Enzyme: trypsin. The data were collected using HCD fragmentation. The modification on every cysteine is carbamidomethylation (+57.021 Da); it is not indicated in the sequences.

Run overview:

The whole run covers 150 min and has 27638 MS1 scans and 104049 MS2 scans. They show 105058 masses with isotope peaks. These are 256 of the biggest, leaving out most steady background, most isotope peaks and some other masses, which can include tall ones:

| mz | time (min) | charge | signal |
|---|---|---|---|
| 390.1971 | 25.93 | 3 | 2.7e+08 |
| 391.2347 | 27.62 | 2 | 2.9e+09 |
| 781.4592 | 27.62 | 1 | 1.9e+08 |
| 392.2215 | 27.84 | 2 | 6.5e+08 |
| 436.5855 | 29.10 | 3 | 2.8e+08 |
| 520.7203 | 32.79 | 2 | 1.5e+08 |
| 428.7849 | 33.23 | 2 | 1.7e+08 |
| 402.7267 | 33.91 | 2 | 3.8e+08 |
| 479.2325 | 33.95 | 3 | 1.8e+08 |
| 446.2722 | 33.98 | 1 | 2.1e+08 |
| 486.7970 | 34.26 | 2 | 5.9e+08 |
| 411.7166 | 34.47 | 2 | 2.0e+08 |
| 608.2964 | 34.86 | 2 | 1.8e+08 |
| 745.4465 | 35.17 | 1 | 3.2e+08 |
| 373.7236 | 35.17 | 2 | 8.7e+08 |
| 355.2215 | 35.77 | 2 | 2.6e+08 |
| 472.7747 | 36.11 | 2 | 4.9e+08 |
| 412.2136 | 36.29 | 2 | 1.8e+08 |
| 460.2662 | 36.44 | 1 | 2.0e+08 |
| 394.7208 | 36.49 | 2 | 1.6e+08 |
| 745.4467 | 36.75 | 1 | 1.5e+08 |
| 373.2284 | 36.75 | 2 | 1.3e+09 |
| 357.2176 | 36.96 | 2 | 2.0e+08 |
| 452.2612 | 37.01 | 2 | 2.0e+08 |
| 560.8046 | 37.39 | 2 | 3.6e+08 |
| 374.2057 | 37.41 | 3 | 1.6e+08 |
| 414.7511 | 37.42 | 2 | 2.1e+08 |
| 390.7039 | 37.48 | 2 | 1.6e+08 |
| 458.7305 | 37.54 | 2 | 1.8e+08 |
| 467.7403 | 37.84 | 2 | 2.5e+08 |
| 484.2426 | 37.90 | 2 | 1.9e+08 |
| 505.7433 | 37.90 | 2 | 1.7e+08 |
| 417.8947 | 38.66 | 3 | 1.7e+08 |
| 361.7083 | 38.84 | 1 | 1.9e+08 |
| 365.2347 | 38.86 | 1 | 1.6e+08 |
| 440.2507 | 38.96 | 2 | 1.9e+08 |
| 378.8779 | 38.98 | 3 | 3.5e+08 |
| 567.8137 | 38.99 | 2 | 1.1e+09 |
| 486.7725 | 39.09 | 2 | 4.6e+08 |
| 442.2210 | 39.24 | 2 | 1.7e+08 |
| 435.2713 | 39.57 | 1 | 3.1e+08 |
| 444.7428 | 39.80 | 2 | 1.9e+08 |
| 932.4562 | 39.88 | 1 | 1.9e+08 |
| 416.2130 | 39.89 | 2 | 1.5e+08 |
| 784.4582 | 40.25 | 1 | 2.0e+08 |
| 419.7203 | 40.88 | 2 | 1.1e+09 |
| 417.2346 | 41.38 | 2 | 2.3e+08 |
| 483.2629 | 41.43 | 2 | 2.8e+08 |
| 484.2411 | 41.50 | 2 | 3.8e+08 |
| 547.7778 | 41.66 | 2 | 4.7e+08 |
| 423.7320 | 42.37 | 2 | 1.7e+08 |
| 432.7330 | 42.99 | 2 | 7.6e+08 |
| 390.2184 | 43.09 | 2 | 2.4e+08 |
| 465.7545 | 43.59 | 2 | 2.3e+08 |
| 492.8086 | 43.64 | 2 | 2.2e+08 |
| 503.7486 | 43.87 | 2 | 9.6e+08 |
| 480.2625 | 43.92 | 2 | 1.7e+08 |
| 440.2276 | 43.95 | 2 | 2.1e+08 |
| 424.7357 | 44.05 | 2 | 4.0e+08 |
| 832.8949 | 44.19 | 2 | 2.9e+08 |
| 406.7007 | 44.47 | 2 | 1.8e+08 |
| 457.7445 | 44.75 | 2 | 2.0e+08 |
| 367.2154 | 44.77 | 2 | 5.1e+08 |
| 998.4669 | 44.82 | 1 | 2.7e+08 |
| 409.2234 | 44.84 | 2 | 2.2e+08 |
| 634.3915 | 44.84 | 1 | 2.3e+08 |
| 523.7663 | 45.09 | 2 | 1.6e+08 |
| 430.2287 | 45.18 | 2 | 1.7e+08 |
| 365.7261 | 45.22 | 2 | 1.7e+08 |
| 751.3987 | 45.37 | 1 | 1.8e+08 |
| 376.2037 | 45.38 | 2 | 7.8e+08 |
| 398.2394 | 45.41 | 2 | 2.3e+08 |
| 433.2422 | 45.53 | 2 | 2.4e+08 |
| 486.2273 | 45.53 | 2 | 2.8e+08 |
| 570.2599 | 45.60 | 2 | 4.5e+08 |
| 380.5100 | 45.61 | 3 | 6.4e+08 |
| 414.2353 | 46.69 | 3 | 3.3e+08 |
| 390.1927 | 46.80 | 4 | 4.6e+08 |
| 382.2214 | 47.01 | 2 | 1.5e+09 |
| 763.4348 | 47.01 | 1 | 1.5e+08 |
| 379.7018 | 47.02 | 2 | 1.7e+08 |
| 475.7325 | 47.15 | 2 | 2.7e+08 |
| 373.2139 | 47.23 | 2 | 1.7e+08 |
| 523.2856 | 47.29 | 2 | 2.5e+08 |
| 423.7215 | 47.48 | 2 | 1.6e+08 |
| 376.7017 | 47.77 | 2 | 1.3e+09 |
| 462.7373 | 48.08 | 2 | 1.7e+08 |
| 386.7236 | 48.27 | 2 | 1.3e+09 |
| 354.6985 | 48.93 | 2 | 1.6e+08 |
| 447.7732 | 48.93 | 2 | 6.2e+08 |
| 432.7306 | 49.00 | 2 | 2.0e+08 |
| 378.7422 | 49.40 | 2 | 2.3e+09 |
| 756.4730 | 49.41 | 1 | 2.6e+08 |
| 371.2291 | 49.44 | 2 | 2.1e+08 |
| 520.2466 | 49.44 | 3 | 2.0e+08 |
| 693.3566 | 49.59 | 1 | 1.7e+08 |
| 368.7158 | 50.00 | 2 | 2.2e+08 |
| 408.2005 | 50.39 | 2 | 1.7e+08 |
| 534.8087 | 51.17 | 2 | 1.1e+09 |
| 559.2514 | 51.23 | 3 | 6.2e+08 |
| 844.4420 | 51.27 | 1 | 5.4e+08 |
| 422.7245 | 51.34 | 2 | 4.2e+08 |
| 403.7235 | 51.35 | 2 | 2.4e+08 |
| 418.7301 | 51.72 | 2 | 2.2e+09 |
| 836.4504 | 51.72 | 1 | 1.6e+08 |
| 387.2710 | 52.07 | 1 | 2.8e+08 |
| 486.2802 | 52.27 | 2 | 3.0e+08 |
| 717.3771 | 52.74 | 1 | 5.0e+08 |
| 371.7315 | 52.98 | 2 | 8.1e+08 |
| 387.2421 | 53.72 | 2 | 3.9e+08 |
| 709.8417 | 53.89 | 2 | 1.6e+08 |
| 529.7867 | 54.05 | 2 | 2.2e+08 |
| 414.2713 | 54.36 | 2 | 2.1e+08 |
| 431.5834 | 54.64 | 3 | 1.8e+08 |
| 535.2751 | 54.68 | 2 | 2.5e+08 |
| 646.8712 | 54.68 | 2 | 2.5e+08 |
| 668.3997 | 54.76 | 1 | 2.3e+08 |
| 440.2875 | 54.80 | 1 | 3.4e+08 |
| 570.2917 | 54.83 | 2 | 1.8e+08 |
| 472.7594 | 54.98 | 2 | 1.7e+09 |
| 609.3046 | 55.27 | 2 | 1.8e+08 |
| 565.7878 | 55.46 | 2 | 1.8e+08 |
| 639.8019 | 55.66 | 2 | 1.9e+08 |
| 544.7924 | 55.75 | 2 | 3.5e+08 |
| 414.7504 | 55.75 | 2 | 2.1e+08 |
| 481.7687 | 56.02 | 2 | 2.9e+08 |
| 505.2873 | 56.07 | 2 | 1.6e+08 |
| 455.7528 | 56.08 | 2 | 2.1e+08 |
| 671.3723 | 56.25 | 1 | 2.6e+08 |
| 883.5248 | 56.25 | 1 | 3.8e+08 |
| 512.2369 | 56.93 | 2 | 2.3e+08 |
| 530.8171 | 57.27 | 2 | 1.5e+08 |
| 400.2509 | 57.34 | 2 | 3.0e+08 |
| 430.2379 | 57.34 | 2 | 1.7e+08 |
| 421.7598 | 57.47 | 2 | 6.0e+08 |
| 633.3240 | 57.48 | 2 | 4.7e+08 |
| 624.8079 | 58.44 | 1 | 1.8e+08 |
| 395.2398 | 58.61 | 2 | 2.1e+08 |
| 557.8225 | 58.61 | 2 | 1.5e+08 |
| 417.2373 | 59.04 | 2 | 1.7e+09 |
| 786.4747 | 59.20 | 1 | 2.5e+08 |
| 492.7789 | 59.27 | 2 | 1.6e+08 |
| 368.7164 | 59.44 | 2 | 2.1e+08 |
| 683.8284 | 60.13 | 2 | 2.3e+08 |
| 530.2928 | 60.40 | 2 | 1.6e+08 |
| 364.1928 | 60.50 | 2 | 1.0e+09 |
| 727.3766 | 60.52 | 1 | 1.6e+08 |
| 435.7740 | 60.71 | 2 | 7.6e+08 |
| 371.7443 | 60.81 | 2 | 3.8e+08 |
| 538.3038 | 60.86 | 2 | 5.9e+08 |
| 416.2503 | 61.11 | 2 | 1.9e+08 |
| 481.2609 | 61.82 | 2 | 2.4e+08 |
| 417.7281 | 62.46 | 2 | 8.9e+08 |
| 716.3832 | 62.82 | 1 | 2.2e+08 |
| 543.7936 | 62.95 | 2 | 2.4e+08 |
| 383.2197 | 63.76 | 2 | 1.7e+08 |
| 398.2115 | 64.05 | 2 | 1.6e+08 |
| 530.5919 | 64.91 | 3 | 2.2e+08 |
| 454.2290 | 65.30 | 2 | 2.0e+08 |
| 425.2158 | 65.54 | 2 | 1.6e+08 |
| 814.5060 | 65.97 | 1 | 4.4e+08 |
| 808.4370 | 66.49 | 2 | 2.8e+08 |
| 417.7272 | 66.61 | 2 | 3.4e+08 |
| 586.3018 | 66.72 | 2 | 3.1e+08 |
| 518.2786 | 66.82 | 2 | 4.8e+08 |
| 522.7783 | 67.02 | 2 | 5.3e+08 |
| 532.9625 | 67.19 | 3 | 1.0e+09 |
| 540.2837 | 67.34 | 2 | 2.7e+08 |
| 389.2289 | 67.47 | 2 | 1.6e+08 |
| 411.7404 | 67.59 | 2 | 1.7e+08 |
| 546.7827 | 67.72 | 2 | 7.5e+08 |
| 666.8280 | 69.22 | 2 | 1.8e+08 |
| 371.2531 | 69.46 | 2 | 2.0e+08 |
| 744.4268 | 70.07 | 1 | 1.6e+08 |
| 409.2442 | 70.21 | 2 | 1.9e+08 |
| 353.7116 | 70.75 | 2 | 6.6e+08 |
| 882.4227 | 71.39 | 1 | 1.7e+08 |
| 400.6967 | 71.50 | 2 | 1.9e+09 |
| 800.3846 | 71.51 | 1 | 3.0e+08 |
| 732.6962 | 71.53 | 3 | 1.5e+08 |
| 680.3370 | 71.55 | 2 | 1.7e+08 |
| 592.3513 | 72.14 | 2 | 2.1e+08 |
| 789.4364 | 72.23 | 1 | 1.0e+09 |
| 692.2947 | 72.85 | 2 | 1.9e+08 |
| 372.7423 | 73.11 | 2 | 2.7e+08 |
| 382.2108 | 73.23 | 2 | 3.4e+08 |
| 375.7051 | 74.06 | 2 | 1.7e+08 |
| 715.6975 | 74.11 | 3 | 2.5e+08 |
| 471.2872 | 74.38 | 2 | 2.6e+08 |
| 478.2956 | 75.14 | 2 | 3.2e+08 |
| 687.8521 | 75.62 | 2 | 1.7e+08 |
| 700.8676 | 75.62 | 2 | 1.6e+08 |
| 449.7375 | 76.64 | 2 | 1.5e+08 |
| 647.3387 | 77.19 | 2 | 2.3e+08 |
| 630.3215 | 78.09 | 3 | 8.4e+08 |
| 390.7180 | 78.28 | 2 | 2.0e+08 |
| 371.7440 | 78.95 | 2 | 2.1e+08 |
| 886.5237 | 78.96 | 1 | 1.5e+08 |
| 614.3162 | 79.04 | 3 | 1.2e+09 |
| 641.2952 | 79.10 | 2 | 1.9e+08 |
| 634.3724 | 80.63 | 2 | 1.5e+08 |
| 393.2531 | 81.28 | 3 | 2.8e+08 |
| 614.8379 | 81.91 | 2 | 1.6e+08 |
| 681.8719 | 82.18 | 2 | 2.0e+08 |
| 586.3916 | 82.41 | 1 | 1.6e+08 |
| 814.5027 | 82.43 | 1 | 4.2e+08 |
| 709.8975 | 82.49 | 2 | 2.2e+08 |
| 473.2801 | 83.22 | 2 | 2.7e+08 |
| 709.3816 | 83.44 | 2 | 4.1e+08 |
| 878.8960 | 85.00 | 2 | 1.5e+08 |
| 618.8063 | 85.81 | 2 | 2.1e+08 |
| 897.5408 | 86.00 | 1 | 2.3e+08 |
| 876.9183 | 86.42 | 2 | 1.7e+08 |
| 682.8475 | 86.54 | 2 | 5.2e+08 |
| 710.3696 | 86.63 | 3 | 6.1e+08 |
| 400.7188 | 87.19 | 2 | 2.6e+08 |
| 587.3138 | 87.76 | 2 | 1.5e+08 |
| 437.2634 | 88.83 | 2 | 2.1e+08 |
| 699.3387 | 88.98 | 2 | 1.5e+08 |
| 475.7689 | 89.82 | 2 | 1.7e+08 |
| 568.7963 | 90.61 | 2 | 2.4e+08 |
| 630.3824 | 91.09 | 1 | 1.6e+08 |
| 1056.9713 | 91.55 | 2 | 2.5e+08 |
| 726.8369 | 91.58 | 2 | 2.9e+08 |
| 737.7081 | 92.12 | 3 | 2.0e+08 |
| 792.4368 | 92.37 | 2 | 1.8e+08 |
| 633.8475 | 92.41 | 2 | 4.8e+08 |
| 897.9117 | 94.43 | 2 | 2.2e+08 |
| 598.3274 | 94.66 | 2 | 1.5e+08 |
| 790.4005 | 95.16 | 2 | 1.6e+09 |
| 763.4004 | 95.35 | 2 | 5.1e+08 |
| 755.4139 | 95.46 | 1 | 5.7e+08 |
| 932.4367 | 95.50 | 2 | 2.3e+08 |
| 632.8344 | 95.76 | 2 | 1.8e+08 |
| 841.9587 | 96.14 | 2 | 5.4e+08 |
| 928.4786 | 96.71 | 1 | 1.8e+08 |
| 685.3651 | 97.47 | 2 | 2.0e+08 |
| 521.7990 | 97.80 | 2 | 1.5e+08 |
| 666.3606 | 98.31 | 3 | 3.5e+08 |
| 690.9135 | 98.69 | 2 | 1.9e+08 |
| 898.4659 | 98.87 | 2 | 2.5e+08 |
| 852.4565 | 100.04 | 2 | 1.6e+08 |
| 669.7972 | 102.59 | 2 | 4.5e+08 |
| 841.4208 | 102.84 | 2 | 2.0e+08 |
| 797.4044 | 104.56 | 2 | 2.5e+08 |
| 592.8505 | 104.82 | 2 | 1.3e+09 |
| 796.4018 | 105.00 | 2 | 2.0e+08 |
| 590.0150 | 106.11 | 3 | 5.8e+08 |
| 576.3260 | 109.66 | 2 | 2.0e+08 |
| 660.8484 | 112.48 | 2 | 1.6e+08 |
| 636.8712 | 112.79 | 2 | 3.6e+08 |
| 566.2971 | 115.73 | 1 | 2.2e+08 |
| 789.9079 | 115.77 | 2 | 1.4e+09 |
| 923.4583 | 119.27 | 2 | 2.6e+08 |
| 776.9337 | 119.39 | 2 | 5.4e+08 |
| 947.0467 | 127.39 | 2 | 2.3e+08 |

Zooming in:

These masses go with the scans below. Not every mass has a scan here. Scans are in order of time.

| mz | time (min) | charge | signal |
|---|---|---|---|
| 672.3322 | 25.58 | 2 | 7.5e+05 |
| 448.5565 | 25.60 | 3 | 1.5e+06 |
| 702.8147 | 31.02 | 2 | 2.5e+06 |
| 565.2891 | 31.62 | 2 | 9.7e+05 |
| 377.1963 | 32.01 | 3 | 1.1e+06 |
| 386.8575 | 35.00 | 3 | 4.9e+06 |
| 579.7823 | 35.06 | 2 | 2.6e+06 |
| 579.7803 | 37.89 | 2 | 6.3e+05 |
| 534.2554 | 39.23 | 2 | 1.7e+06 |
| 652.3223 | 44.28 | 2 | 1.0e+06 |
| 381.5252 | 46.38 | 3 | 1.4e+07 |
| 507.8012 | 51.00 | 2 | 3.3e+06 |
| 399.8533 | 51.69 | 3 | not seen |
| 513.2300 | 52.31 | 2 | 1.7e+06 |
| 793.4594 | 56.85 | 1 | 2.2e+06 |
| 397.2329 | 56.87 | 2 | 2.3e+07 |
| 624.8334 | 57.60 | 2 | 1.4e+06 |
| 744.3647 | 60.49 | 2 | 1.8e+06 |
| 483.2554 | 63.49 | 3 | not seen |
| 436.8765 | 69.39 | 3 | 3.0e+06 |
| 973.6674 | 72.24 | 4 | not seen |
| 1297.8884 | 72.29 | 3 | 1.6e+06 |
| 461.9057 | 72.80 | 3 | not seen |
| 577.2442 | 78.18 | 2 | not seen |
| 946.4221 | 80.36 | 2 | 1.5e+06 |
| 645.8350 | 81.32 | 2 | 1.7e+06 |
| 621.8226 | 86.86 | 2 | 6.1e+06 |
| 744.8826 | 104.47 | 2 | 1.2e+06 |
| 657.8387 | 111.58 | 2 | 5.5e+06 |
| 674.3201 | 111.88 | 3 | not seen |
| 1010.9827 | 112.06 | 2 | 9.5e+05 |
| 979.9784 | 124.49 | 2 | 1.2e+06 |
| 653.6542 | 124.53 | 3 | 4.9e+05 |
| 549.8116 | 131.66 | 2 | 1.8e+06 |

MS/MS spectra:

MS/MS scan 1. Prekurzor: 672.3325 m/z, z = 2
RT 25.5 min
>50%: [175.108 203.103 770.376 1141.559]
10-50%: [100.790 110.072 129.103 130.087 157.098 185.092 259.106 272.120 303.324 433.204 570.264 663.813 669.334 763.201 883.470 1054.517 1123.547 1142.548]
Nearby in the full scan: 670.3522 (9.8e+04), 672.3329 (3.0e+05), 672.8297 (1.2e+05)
Peak labels:
433.20	y(4)
570.26	y(5)
669.33	y(6)
770.38	y(7)
883.47	y(8)
1054.52	y(10)
1141.56	y(11)
203.10	b(2)
129.10	y(1)-H2O
130.09	y(1)-NH3
1123.55	y(11)-H2O
185.09	b(2)-H2O
272.12	b(3)-H2O
175.11	a(2)
663.81	parent-NH3²⁺
259.11	int. SGN
110.07	imm(H)
Matches:
1. TTSGNLTVHDGNK [very high]

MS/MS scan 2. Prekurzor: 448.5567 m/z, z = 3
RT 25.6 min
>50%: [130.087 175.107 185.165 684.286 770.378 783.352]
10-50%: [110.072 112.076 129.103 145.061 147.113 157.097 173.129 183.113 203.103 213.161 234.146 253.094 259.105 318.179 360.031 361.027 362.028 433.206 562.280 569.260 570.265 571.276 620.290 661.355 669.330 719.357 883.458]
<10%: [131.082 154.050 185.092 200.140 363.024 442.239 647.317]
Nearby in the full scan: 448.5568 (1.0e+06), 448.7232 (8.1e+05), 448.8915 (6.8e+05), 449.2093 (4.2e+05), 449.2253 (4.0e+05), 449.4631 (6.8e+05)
The same neutral mass as scan 1, in a different charge state and at about the same time. Shared peaks include scan 1's b(2), y(4), y(5), y(6), y(7) and y(8).
Peak labels:
147.11	y(1)
131.08	y(2)²⁺
318.18	y(3)
433.21	y(4)
570.27	y(5)
669.33	y(6)
770.38	y(7)
883.46	y(8)
442.24	y(8)²⁺
571.28	y(11)²⁺
203.10	b(2)
129.10	y(1)-H2O
130.09	y(1)-NH3
562.28	y(11)-H2O²⁺
185.09	b(2)-H2O
175.11	a(2)
145.06	int. SG
253.09	int. HD
259.11	int. SGN
110.07	imm(H)
Matches:
1. TTSGNLTVHDGNK [very high]

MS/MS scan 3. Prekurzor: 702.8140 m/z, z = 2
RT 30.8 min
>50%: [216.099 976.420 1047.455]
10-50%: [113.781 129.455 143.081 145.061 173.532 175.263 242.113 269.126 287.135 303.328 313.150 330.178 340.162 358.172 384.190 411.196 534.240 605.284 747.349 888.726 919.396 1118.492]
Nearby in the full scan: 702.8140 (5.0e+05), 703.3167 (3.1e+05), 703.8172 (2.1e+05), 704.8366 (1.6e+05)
Peak labels:
534.24	y(4)
605.28	y(5)
747.35	y(7)
919.40	y(9)
976.42	y(10)
1047.46	y(11)
1118.49	y(12)
145.06	b(2)
216.10	b(3)
287.14	b(4)
358.17	b(5)
269.13	b(4)-H2O
340.16	b(5)-H2O
411.20	b(6)-H2O
330.18	a(5)
143.08	int. AA
Matches:
1. SGAAAAGGDAAAEEEK [very high]

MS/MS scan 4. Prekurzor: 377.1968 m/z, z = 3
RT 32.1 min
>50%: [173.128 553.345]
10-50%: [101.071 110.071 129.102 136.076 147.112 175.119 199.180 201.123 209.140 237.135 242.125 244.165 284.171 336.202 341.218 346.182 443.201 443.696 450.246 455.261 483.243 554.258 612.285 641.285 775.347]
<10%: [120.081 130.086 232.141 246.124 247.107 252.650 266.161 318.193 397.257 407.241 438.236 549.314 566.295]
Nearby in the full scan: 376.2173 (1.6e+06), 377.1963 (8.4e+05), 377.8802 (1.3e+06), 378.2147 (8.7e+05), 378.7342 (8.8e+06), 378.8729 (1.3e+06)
Peak labels:
175.12	y(1)
232.14	y(2)
346.18	y(3)
483.24	y(4)
242.13	y(4)²⁺
612.29	y(5)
775.35	y(6)
443.20	y(7)-H2O²⁺
443.70	y(7)-NH3²⁺
199.18	a(2)
101.07	imm(Q)
110.07	imm(H)
136.08	imm(Y)
Matches:
1. LIQYEHNGR [very high]
Likely also present: HVVNVQNPPK, charge 3, m/z 377.88; its peaks: y(1) 147.11, b(2) 237.14, y(2) 244.17, b(3) 336.20, y(3) 341.22, b(4) 450.25, y(4) 455.26, b(5) 549.31

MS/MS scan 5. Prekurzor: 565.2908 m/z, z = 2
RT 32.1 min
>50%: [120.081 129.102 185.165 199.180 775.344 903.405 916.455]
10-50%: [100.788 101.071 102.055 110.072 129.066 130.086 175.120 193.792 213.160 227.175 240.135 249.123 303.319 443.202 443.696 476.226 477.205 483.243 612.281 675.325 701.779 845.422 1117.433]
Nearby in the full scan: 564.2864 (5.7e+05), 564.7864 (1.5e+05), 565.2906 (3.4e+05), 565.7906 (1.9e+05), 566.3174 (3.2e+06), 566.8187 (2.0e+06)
Same neutral mass as scan 4, at another charge and at about the same time. Recurring here: scan 4's y(1), y(4), y(5) and y(6).
Peak labels:
175.12	y(1)
483.24	y(4)
612.28	y(5)
775.34	y(6)
903.41	y(7)
227.18	b(2)
443.20	y(7)-H2O²⁺
443.70	y(7)-NH3²⁺
199.18	a(2)
101.07	imm(Q)
102.06	imm(E)
110.07	imm(H)
Matches:
1. LIQYEHNGR [very high]

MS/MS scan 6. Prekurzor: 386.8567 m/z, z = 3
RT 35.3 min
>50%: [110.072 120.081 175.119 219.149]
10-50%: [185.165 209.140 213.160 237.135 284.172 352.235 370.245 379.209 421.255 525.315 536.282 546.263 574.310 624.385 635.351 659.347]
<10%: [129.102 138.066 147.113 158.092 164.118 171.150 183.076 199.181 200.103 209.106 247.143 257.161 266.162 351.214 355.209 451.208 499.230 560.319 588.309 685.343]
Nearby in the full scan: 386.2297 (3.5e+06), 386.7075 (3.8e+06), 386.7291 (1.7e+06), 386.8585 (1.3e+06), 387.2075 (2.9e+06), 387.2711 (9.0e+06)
Peak labels: nothing assigned
Matches: not identified

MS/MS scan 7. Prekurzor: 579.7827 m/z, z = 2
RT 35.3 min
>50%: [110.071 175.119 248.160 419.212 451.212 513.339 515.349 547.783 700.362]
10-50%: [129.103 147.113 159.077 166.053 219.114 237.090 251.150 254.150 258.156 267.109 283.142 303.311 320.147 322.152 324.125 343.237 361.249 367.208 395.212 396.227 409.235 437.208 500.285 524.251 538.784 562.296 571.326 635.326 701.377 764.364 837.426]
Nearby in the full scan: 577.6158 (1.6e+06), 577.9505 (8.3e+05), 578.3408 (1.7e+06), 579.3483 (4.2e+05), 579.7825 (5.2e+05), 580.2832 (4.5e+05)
Peak labels:
175.12	y(1)
322.15	y(2)
635.33	y(5)
764.36	y(6)
451.21	y(7)²⁺
159.08	b(2)
524.25	b(5)
837.43	b(8)
419.21	b(8)²⁺
258.16	y(2)-CH4SO
500.29	y(4)-CH4SO
571.33	y(5)-CH4SO
700.36	y(6)-CH4SO
547.78	parent-CH4SO²⁺
110.07	imm(H)
Matches:
1. TGVHEALEM[Oxidation]R [very high]

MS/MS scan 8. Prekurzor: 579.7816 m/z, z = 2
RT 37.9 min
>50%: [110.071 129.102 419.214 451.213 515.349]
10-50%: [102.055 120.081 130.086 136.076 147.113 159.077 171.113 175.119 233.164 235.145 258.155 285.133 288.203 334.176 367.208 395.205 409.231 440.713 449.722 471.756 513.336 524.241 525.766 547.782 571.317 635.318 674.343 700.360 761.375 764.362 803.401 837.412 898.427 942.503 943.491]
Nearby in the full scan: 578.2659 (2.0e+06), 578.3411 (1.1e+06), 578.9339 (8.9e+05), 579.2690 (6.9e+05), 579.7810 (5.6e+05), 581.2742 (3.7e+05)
The same precursor as scan 7, but 3 min later. Shared peaks include scan 7's b(2), b(5), b(8), b(8)²⁺, y(1), y(5), y(6) and y(7)²⁺.
Peak labels:
175.12	y(1)
635.32	y(5)
764.36	y(6)
451.21	y(7)²⁺
159.08	b(2)
395.21	b(4)
524.24	b(5)
837.41	b(8)
419.21	b(8)²⁺
258.16	y(2)-CH4SO
571.32	y(5)-CH4SO
700.36	y(6)-CH4SO
367.21	a(4)
547.78	parent-CH4SO²⁺
102.06	imm(E)
110.07	imm(H)
Matches:
1. TGVHEALEM[Oxidation]R [very high]

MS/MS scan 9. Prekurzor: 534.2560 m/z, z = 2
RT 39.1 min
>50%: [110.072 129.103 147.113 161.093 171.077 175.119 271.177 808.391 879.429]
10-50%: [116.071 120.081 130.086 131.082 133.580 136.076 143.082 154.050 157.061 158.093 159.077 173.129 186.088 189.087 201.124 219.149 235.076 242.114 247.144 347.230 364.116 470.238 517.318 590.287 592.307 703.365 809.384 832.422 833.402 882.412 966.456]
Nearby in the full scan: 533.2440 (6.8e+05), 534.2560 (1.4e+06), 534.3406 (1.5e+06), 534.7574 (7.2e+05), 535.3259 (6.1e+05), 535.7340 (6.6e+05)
Peak labels:
147.11	y(1)
347.23	y(3)
592.31	y(5)
808.39	y(7)
879.43	y(8)
966.46	y(9)
189.09	b(2)
129.10	y(1)-H2O
130.09	y(1)-NH3
171.08	b(2)-H2O
242.11	b(3)-H2O
161.09	a(2)
Matches:
1. TSASENMSLK [very high]

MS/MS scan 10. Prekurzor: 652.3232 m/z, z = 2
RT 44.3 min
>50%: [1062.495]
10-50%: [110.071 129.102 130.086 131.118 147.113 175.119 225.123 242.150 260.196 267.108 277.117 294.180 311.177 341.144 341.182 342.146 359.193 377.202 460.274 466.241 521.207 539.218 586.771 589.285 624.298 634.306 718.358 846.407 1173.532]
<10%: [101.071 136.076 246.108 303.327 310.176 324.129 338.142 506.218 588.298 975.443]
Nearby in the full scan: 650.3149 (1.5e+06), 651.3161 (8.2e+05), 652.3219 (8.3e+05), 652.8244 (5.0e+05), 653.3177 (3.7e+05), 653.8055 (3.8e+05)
Peak labels:
147.11	y(1)
260.20	y(2)
460.27	y(4)
718.36	y(6)
846.41	y(7)
1062.50	y(9)
242.15	b(2)
129.10	y(1)-H2O
130.09	y(1)-NH3
1173.53	y(10)-NH3
586.77	y(10)-H2O²⁺
225.12	b(2)-NH3
101.07	imm(Q)
Matches:
1. IQSEQEEAELK [very high]

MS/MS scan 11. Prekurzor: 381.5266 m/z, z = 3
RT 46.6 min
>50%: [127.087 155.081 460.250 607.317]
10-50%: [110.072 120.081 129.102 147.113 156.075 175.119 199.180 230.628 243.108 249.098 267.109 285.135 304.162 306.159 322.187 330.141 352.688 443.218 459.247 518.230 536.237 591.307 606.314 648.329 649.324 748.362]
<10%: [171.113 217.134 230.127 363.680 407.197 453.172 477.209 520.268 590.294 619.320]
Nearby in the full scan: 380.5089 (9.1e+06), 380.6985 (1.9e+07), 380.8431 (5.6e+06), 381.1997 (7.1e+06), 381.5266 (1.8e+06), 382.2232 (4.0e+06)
Relative to scan 8, the neutral mass is about 15.99 Da lighter. Shared peaks include that scan's y(1). Shifted by that mass, divided by the ion's charge: scan 8's y(5) to 619.32, y(6) to 748.36, y(7)²⁺ to 443.22.
Peak labels:
175.12	y(1)
306.16	y(2)
619.32	y(5)
748.36	y(6)
443.22	y(7)²⁺
110.07	imm(H)
Matches:
1. TGVHEALEMR [moderate]

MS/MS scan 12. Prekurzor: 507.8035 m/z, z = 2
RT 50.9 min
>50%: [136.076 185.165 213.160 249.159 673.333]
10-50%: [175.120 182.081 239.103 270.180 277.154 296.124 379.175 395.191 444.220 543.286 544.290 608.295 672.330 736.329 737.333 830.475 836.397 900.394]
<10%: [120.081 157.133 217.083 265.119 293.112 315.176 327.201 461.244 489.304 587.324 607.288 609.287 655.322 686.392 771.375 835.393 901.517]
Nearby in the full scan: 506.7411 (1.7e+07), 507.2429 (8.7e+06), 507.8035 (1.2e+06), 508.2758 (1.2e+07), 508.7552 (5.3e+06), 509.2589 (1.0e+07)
Peak labels:
489.30	y(5)
830.48	y(9)
901.52	y(10)
157.13	a(2)
Matches:
1. IAGNAVGSVVK [moderate]

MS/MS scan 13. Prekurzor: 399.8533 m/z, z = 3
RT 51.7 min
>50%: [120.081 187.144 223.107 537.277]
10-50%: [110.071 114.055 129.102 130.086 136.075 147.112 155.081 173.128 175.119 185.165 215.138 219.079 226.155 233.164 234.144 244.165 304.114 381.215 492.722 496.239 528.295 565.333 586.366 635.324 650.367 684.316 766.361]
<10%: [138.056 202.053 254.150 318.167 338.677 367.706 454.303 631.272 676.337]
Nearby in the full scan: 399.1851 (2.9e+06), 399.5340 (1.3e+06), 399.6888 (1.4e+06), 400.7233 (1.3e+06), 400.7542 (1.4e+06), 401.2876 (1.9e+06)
Peak labels: nothing assigned
Matches: unknown

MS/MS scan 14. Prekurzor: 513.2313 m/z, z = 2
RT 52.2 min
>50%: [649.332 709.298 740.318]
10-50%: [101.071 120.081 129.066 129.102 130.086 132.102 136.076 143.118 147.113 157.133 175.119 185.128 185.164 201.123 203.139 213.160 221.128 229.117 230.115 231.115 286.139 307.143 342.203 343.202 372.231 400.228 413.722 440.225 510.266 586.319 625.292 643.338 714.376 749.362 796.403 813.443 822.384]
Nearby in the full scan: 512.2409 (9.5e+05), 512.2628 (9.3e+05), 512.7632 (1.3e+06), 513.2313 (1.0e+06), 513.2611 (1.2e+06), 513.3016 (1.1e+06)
Peak labels:
175.12	y(1)
510.27	y(4)
625.29	y(5)
740.32	y(6)
286.14	b(3)
136.08	imm(Y)
Matches:
1. DGIDDATYR [very high]

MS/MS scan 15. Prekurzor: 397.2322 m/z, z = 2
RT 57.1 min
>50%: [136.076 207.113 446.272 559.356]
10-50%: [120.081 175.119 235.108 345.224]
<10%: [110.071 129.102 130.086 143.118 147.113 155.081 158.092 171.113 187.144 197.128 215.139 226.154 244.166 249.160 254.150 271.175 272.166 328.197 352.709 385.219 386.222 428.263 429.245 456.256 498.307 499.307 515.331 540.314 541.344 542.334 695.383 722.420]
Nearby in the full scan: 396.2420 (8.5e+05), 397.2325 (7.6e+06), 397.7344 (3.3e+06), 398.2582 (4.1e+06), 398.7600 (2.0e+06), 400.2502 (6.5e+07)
Peak labels:
175.12	y(1)
345.22	y(3)
446.27	y(4)
559.36	y(5)
722.42	y(6)
235.11	b(2)
158.09	y(1)-NH3
271.18	y(2)-NH3
328.20	y(3)-NH3
428.26	y(4)-H2O
429.25	y(4)-NH3
541.34	y(5)-H2O
542.33	y(5)-NH3
352.71	y(6)-H2O²⁺
207.11	a(2)
143.12	int. GI-CO
171.11	int. GI
187.14	int. LT-CO
197.13	int. LT-H2O
215.14	int. LT
136.08	imm(Y)
Matches:
1. AYLTGIR [very high]

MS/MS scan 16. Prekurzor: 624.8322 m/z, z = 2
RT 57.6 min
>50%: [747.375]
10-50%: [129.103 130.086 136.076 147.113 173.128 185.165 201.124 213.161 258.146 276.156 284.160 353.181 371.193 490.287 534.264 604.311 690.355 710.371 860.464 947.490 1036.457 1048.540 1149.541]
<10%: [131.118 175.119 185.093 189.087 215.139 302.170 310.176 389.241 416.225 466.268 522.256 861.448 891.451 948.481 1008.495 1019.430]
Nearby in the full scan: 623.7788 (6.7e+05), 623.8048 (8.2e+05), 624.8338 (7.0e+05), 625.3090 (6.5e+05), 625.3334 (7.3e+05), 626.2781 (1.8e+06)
Peak labels:
175.12	y(1)
534.26	y(5)
690.36	y(7)
747.38	y(8)
860.46	y(9)
947.49	y(10)
1048.54	y(11)
201.12	b(2)
302.17	b(3)
284.16	b(3)-H2O
371.19	b(4)-H2O
173.13	a(2)
189.09	int. TS
215.14	int. LT
258.15	int. SIG
Matches:
1. SLTSIGGVSNGTR [very high]

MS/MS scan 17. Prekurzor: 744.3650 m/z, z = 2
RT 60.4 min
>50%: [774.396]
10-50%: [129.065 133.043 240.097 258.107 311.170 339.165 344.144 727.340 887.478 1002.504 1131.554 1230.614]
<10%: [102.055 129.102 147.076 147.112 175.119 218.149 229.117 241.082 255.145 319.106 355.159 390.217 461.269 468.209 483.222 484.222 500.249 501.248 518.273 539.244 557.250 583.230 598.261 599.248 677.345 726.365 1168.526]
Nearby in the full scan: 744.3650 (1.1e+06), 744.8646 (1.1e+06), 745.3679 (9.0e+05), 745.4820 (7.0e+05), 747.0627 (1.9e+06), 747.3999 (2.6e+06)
Peak labels:
147.11	y(1)
218.15	y(2)
461.27	y(5)
677.35	y(7)
774.40	y(8)
887.48	y(9)
1002.50	y(10)
1131.55	y(11)
1230.61	y(12)
258.11	b(2)
129.10	y(1)-H2O
240.10	b(2)-H2O
241.08	b(2)-NH3
339.17	b(3)-H2O
468.21	b(4)-H2O
583.23	b(5)-H2O
102.06	a(1)
229.12	int. VE
344.14	int. VED
557.25	int. PSEGSV
Matches:
1. EQVEDIPSEGSVAK [very high]

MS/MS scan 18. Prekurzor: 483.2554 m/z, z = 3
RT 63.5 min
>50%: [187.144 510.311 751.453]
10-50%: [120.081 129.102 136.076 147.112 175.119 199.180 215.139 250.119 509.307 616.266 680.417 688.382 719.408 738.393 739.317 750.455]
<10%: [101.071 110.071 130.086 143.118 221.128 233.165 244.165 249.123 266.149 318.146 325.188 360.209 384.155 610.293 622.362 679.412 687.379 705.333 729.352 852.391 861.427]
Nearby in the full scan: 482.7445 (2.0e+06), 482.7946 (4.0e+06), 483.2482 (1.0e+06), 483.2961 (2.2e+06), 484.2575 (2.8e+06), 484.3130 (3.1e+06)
Peak labels:
147.11	y(1)
622.36	y(5)
719.41	y(6)
360.21	y(6)²⁺
616.27	b(5)
729.35	b(6)
129.10	y(1)-H2O
130.09	y(1)-NH3
120.08	imm(F)
Matches:
1. TNREDIPFNTIK [high]

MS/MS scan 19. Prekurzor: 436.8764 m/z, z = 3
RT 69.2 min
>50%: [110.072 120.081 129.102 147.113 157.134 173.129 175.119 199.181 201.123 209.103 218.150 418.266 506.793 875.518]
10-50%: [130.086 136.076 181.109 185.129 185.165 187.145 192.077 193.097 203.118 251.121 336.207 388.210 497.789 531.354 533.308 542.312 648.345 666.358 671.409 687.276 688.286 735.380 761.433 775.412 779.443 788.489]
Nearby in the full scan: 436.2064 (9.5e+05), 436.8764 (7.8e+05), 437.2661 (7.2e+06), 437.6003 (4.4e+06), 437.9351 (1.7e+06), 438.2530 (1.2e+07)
Peak labels:
175.12	y(1)
251.12	a(2)
110.07	imm(H)
120.08	imm(F)
Matches:
1. FMIQGGDFTHR [very low]

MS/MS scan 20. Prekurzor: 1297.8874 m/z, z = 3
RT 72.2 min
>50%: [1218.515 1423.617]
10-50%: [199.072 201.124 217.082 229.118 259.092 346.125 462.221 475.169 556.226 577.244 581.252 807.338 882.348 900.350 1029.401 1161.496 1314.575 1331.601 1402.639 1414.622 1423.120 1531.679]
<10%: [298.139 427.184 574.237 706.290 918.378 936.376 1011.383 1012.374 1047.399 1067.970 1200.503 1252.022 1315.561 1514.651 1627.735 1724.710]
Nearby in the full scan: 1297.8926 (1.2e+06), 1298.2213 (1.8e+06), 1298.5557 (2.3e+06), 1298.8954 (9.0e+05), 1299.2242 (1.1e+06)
Peak labels:
462.22	y(4)
577.24	y(5)
706.29	y(6)
807.34	y(7)
936.38	y(8)
1161.50	y(10)
581.25	y(10)²⁺
1218.52	y(11)
1331.60	y(12)
1402.64	y(13)
1531.68	y(14)
1423.12	y(25)²⁺
229.12	b(2)
574.24	b(5)
918.38	b(8)
1414.62	b(25)²⁺
1200.50	y(11)-H2O
1314.58	y(12)-NH3
1514.65	y(14)-NH3
1252.02	y(22)-NH3²⁺
298.14	b(3)-H2O
427.18	b(4)-H2O
556.23	b(5)-H2O
900.35	b(8)-H2O
1029.40	b(9)-H2O
201.12	a(2)
199.07	int. SE-H2O
217.08	int. SE
259.09	int. EE
346.13	int. SEE
475.17	int. SEEE
1423.62	y(25)²⁺ M+1
Matches:
1. EVSEEENTEPEVQEEKEETDEALGPQETEDGEEK [high]

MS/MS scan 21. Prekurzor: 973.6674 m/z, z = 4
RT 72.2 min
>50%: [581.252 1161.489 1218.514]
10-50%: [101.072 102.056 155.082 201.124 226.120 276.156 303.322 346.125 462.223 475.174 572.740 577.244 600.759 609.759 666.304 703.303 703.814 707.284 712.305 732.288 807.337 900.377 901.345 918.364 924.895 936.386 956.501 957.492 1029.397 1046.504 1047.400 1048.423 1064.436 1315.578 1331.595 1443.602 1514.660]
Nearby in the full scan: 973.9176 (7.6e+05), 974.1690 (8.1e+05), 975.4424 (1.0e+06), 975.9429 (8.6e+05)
The same neutral mass as scan 20, in a different charge state and at about the same time. Recurring here: scan 20's y(4), y(5), y(7), y(8), y(10), y(10)²⁺, y(11) and y(12).
Peak labels:
276.16	y(2)
462.22	y(4)
577.24	y(5)
807.34	y(7)
936.39	y(8)
1064.44	y(9)
1161.49	y(10)
581.25	y(10)²⁺
1218.51	y(11)
609.76	y(11)²⁺
1331.60	y(12)
666.30	y(12)²⁺
918.36	b(8)
1047.40	b(9)
572.74	y(10)-NH3²⁺
600.76	y(11)-H2O²⁺
1514.66	y(14)-NH3
901.35	b(8)-NH3
1029.40	b(9)-H2O
102.06	a(1)
201.12	a(2)
155.08	int. GP
226.12	int. PQ
346.13	int. SEE
101.07	imm(Q)
Matches:
1. EVSEEENTEPEVQEEKEETDEALGPQETEDGEEK [high]

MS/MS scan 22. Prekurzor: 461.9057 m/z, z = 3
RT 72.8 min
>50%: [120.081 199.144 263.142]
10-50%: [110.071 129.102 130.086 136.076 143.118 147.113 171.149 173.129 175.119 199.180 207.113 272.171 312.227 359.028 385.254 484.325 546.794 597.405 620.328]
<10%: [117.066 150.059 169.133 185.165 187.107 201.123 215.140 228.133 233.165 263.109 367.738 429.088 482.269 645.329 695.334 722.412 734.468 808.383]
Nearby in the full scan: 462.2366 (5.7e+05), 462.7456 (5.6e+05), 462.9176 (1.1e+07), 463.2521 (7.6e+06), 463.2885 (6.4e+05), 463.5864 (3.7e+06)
Peak labels:
175.12	y(1)
272.17	y(2)
385.25	y(3)
484.33	y(4)
597.41	y(5)
734.47	y(6)
367.74	y(6)²⁺
546.79	y(9)²⁺
620.33	y(10)²⁺
117.07	a(2)
110.07	imm(H)
120.08	imm(F)
Matches:
1. GSFDNEHLVLPR [very high]

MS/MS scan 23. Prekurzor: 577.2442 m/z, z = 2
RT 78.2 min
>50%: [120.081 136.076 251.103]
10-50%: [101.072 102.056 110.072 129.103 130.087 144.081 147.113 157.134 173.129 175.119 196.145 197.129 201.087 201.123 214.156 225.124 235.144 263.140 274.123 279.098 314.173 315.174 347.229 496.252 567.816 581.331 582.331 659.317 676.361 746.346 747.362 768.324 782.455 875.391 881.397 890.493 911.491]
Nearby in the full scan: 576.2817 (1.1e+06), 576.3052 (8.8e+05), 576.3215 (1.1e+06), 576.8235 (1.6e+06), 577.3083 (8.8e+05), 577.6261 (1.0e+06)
Peak labels:
175.12	y(1)
496.25	y(4)
659.32	y(5)
746.35	y(6)
875.39	y(7)
279.10	b(2)
251.10	a(2)
102.06	imm(E)
120.08	imm(F)
136.08	imm(Y)
Matches:
1. DYESYFSSR [very high]

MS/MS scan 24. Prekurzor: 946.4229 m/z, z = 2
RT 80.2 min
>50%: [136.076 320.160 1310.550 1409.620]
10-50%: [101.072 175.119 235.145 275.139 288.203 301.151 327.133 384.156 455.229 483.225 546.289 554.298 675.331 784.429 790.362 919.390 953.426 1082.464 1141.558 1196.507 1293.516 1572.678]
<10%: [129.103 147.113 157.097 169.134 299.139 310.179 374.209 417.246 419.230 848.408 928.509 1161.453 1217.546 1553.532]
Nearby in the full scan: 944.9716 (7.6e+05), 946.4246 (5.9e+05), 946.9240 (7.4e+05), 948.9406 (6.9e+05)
Peak labels:
175.12	y(1)
288.20	y(2)
417.25	y(3)
546.29	y(4)
675.33	y(5)
790.36	y(6)
953.43	y(7)
1082.46	y(8)
1196.51	y(9)
1310.55	y(10)
1409.62	y(11)
1572.68	y(12)
157.10	b(2)
320.16	b(3)
483.23	b(4)
1293.52	y(10)-NH3
129.10	a(2)
455.23	a(4)
299.14	int. YY-CO
327.13	int. YY
384.16	int. GYY
136.08	imm(Y)
Matches:
1. VGYYVNNEYDEEELR [very high]

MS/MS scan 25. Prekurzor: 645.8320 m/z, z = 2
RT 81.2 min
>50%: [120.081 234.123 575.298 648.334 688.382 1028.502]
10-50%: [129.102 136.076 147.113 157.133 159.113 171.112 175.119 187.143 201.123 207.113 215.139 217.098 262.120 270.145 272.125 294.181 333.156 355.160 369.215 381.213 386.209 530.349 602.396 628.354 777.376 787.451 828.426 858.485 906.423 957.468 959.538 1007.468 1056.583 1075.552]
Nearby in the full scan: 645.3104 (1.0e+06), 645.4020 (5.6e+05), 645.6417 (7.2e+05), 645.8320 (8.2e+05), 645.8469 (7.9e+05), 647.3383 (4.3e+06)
Peak labels:
147.11	y(1)
294.18	y(2)
648.33	y(6)
777.38	y(7)
906.42	y(8)
1007.47	y(9)
171.11	b(2)
129.10	y(1)-H2O
355.16	int. PAAD
120.08	imm(F)
Matches:
1. LGLTEEPAADFK [very high]

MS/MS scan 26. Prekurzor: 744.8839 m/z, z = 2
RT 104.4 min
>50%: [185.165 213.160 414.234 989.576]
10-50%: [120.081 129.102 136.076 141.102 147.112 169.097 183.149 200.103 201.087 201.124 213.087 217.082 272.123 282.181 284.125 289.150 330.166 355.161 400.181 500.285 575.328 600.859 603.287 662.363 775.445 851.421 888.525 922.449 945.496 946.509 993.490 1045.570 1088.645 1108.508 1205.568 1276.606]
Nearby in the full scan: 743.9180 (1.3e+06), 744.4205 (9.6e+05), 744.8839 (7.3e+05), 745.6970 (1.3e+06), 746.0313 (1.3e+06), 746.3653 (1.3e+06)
Peak labels:
147.11	y(1)
851.42	y(7)
922.45	y(8)
993.49	y(9)
1108.51	y(10)
1205.57	y(11)
603.29	y(11)²⁺
1276.61	y(12)
213.16	b(2)
129.10	y(1)-H2O
185.17	a(2)
282.18	int. IAP
284.13	int. APD
355.16	int. APDA
120.08	imm(F)
Matches:
1. VIAPDAAFDDVLDK [very high]

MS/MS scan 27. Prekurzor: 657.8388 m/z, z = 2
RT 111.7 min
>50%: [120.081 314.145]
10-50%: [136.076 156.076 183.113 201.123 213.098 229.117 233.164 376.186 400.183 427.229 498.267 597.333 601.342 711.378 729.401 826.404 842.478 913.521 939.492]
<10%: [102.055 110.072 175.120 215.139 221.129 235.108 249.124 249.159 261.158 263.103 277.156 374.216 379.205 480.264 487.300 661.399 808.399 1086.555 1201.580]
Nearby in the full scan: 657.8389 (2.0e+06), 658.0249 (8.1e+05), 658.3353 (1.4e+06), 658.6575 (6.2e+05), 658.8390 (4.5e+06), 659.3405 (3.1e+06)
Peak labels:
156.08	y(1)
213.10	y(2)
314.15	y(3)
427.23	y(4)
498.27	y(5)
597.33	y(6)
711.38	y(7)
826.40	y(8)
939.49	y(9)
1086.56	y(10)
1201.58	y(11)
229.12	b(2)
376.19	b(3)
808.40	y(8)-H2O
201.12	a(2)
215.14	int. IT
233.16	int. FL-CO
235.11	int. DF-CO
261.16	int. FL
263.10	int. DF
400.18	int. DNVA
110.07	imm(H)
120.08	imm(F)
Matches:
1. LDFLDNVAITGH [very high]

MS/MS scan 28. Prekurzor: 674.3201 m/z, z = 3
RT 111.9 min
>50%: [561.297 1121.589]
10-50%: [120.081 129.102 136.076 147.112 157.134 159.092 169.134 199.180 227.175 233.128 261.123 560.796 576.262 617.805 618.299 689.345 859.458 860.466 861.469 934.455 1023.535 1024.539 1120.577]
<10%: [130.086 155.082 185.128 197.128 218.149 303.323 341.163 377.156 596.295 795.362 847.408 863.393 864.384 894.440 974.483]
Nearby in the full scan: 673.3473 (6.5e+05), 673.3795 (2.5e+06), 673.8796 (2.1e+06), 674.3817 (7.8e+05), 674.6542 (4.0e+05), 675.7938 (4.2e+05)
Peak labels:
147.11	y(1)
218.15	y(2)
576.26	y(5)
689.35	y(6)
847.41	y(8)
185.13	b(2)
129.10	y(1)-H2O
130.09	y(1)-NH3
157.13	a(2)
Matches:
1. ALEDTIDESLSSAIDNEAK [high]

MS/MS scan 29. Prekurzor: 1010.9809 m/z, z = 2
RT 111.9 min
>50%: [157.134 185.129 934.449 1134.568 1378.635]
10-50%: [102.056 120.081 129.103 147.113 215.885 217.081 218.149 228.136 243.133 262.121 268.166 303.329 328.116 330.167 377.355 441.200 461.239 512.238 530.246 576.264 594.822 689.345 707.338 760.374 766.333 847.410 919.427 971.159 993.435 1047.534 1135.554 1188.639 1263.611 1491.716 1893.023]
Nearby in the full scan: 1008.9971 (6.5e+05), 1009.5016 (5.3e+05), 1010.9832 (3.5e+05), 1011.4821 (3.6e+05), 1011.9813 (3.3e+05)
Same neutral mass as scan 28, in a different charge state and at about the same time. Shared peaks include that scan's b(2), y(1), y(2), y(5), y(6) and y(8).
Peak labels:
147.11	y(1)
218.15	y(2)
461.24	y(4)
576.26	y(5)
689.35	y(6)
760.37	y(7)
847.41	y(8)
934.45	y(9)
1047.53	y(10)
1134.57	y(11)
1263.61	y(12)
1378.64	y(13)
1491.72	y(14)
185.13	b(2)
530.25	b(5)
129.10	y(1)-H2O
330.17	y(3)-NH3
512.24	b(5)-H2O
157.13	a(2)
217.08	int. DT
243.13	int. LE
102.06	imm(E)
Matches:
1. ALEDTIDESLSSAIDNEAK [very high]

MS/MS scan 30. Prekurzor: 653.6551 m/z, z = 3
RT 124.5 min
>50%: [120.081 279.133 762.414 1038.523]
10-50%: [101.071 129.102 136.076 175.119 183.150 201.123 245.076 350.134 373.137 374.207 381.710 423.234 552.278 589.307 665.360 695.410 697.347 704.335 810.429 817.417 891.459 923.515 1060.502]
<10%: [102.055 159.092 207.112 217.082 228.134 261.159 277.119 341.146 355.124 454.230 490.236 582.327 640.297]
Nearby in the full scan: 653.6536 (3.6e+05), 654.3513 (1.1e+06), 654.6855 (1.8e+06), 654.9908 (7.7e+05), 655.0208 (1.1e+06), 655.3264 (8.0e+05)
Peak labels:
175.12	y(1)
490.24	y(3)
589.31	y(4)
704.34	y(5)
817.42	y(6)
1060.50	y(8)
245.08	b(2)
373.14	b(3)
355.12	b(3)-H2O
640.30	b(6)-H2O
217.08	a(2)
101.07	imm(Q)
102.06	imm(E)
159.09	imm(W)
Matches:
1. DEQLTALQDQLDVWER [very high]

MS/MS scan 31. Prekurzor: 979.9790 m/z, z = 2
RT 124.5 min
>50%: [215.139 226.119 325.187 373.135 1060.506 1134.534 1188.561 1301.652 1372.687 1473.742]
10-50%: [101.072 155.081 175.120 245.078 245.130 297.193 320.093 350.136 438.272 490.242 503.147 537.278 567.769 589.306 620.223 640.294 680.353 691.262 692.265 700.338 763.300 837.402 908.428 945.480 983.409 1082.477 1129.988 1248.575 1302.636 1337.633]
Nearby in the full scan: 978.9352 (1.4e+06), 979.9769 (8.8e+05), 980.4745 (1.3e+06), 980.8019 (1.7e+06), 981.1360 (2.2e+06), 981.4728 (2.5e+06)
The same neutral mass as scan 30, at another charge and at about the same time. Shared peaks include that scan's b(2), b(3), y(1), y(3), y(4) and y(8).
Peak labels:
175.12	y(1)
490.24	y(3)
589.31	y(4)
945.48	y(7)
1060.51	y(8)
1188.56	y(9)
1301.65	y(10)
1372.69	y(11)
1473.74	y(12)
245.08	b(2)
373.14	b(3)
640.29	b(6)-H2O
101.07	imm(Q)
Matches:
1. DEQLTALQDQLDVWER [very high]

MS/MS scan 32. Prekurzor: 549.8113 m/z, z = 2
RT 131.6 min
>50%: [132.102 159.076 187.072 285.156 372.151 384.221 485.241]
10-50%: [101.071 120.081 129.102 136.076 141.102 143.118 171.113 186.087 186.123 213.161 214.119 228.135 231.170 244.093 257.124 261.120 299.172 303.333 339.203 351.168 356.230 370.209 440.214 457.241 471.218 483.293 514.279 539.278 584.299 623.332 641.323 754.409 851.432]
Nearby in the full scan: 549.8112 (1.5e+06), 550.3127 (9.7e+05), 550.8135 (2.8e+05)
Peak labels:
132.10	y(1)
231.17	y(2)
187.07	b(2)
244.09	b(3)
372.15	b(4)
485.24	b(5)
584.30	b(6)
641.32	b(7)
754.41	b(8)
213.16	y(2)-H2O
851.43	b(9)-NH3
159.08	a(2)
457.24	a(5)
143.12	int. GL-CO
171.11	int. GL
186.09	int. GQ
186.12	int. NV-CO
214.12	int. NV
228.14	int. LN
257.12	int. AGQ
285.16	int. GLN
299.17	int. GQI
370.21	int. AGQI
384.22	int. VGLN
101.07	imm(Q)
Matches:
1. DAGQIVGLNVL [very high]

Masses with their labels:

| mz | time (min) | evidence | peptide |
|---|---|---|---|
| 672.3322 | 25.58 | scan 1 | TTSGNLTVHDGNK |
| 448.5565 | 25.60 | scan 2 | TTSGNLTVHDGNK |
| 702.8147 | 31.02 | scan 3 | SGAAAAGGDAAAEEEK |
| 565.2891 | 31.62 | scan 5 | LIQYEHNGR |
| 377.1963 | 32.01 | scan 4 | LIQYEHNGR |
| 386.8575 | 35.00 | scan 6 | unknown |
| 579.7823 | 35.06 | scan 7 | TGVHEALEM[Oxidation]R |
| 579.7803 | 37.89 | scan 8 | TGVHEALEM[Oxidation]R |
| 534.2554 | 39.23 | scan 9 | TSASENMSLK |
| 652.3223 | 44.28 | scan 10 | IQSEQEEAELK |
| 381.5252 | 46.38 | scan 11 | TGVHEALEMR (uncertain) |
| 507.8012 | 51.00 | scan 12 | IAGNAVGSVVK (uncertain) |
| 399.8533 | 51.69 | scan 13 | unknown |
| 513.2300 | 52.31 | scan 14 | DGIDDATYR |
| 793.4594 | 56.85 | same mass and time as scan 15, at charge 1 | AYLTGIR |
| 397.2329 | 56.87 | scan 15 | AYLTGIR |
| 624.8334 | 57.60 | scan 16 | SLTSIGGVSNGTR |
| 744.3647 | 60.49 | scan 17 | EQVEDIPSEGSVAK |
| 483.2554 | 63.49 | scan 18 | TNREDIPFNTIK |
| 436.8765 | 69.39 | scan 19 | FMIQGGDFTHR (only a guess) |
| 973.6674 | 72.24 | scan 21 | EVSEEENTEPEVQEEKEETDEALGPQETEDGEEK |
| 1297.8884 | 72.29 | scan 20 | EVSEEENTEPEVQEEKEETDEALGPQETEDGEEK |
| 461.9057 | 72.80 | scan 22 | GSFDNEHLVLPR |
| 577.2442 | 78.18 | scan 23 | DYESYFSSR |
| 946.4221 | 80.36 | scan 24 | VGYYVNNEYDEEELR |
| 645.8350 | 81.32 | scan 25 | LGLTEEPAADFK |
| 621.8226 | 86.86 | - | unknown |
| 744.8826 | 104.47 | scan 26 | VIAPDAAFDDVLDK |
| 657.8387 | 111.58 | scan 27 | LDFLDNVAITGH |
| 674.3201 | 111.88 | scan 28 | ALEDTIDESLSSAIDNEAK |
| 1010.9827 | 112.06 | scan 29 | ALEDTIDESLSSAIDNEAK |
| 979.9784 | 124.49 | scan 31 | DEQLTALQDQLDVWER |
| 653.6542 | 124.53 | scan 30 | DEQLTALQDQLDVWER |
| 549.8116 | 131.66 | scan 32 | DAGQIVGLNVL |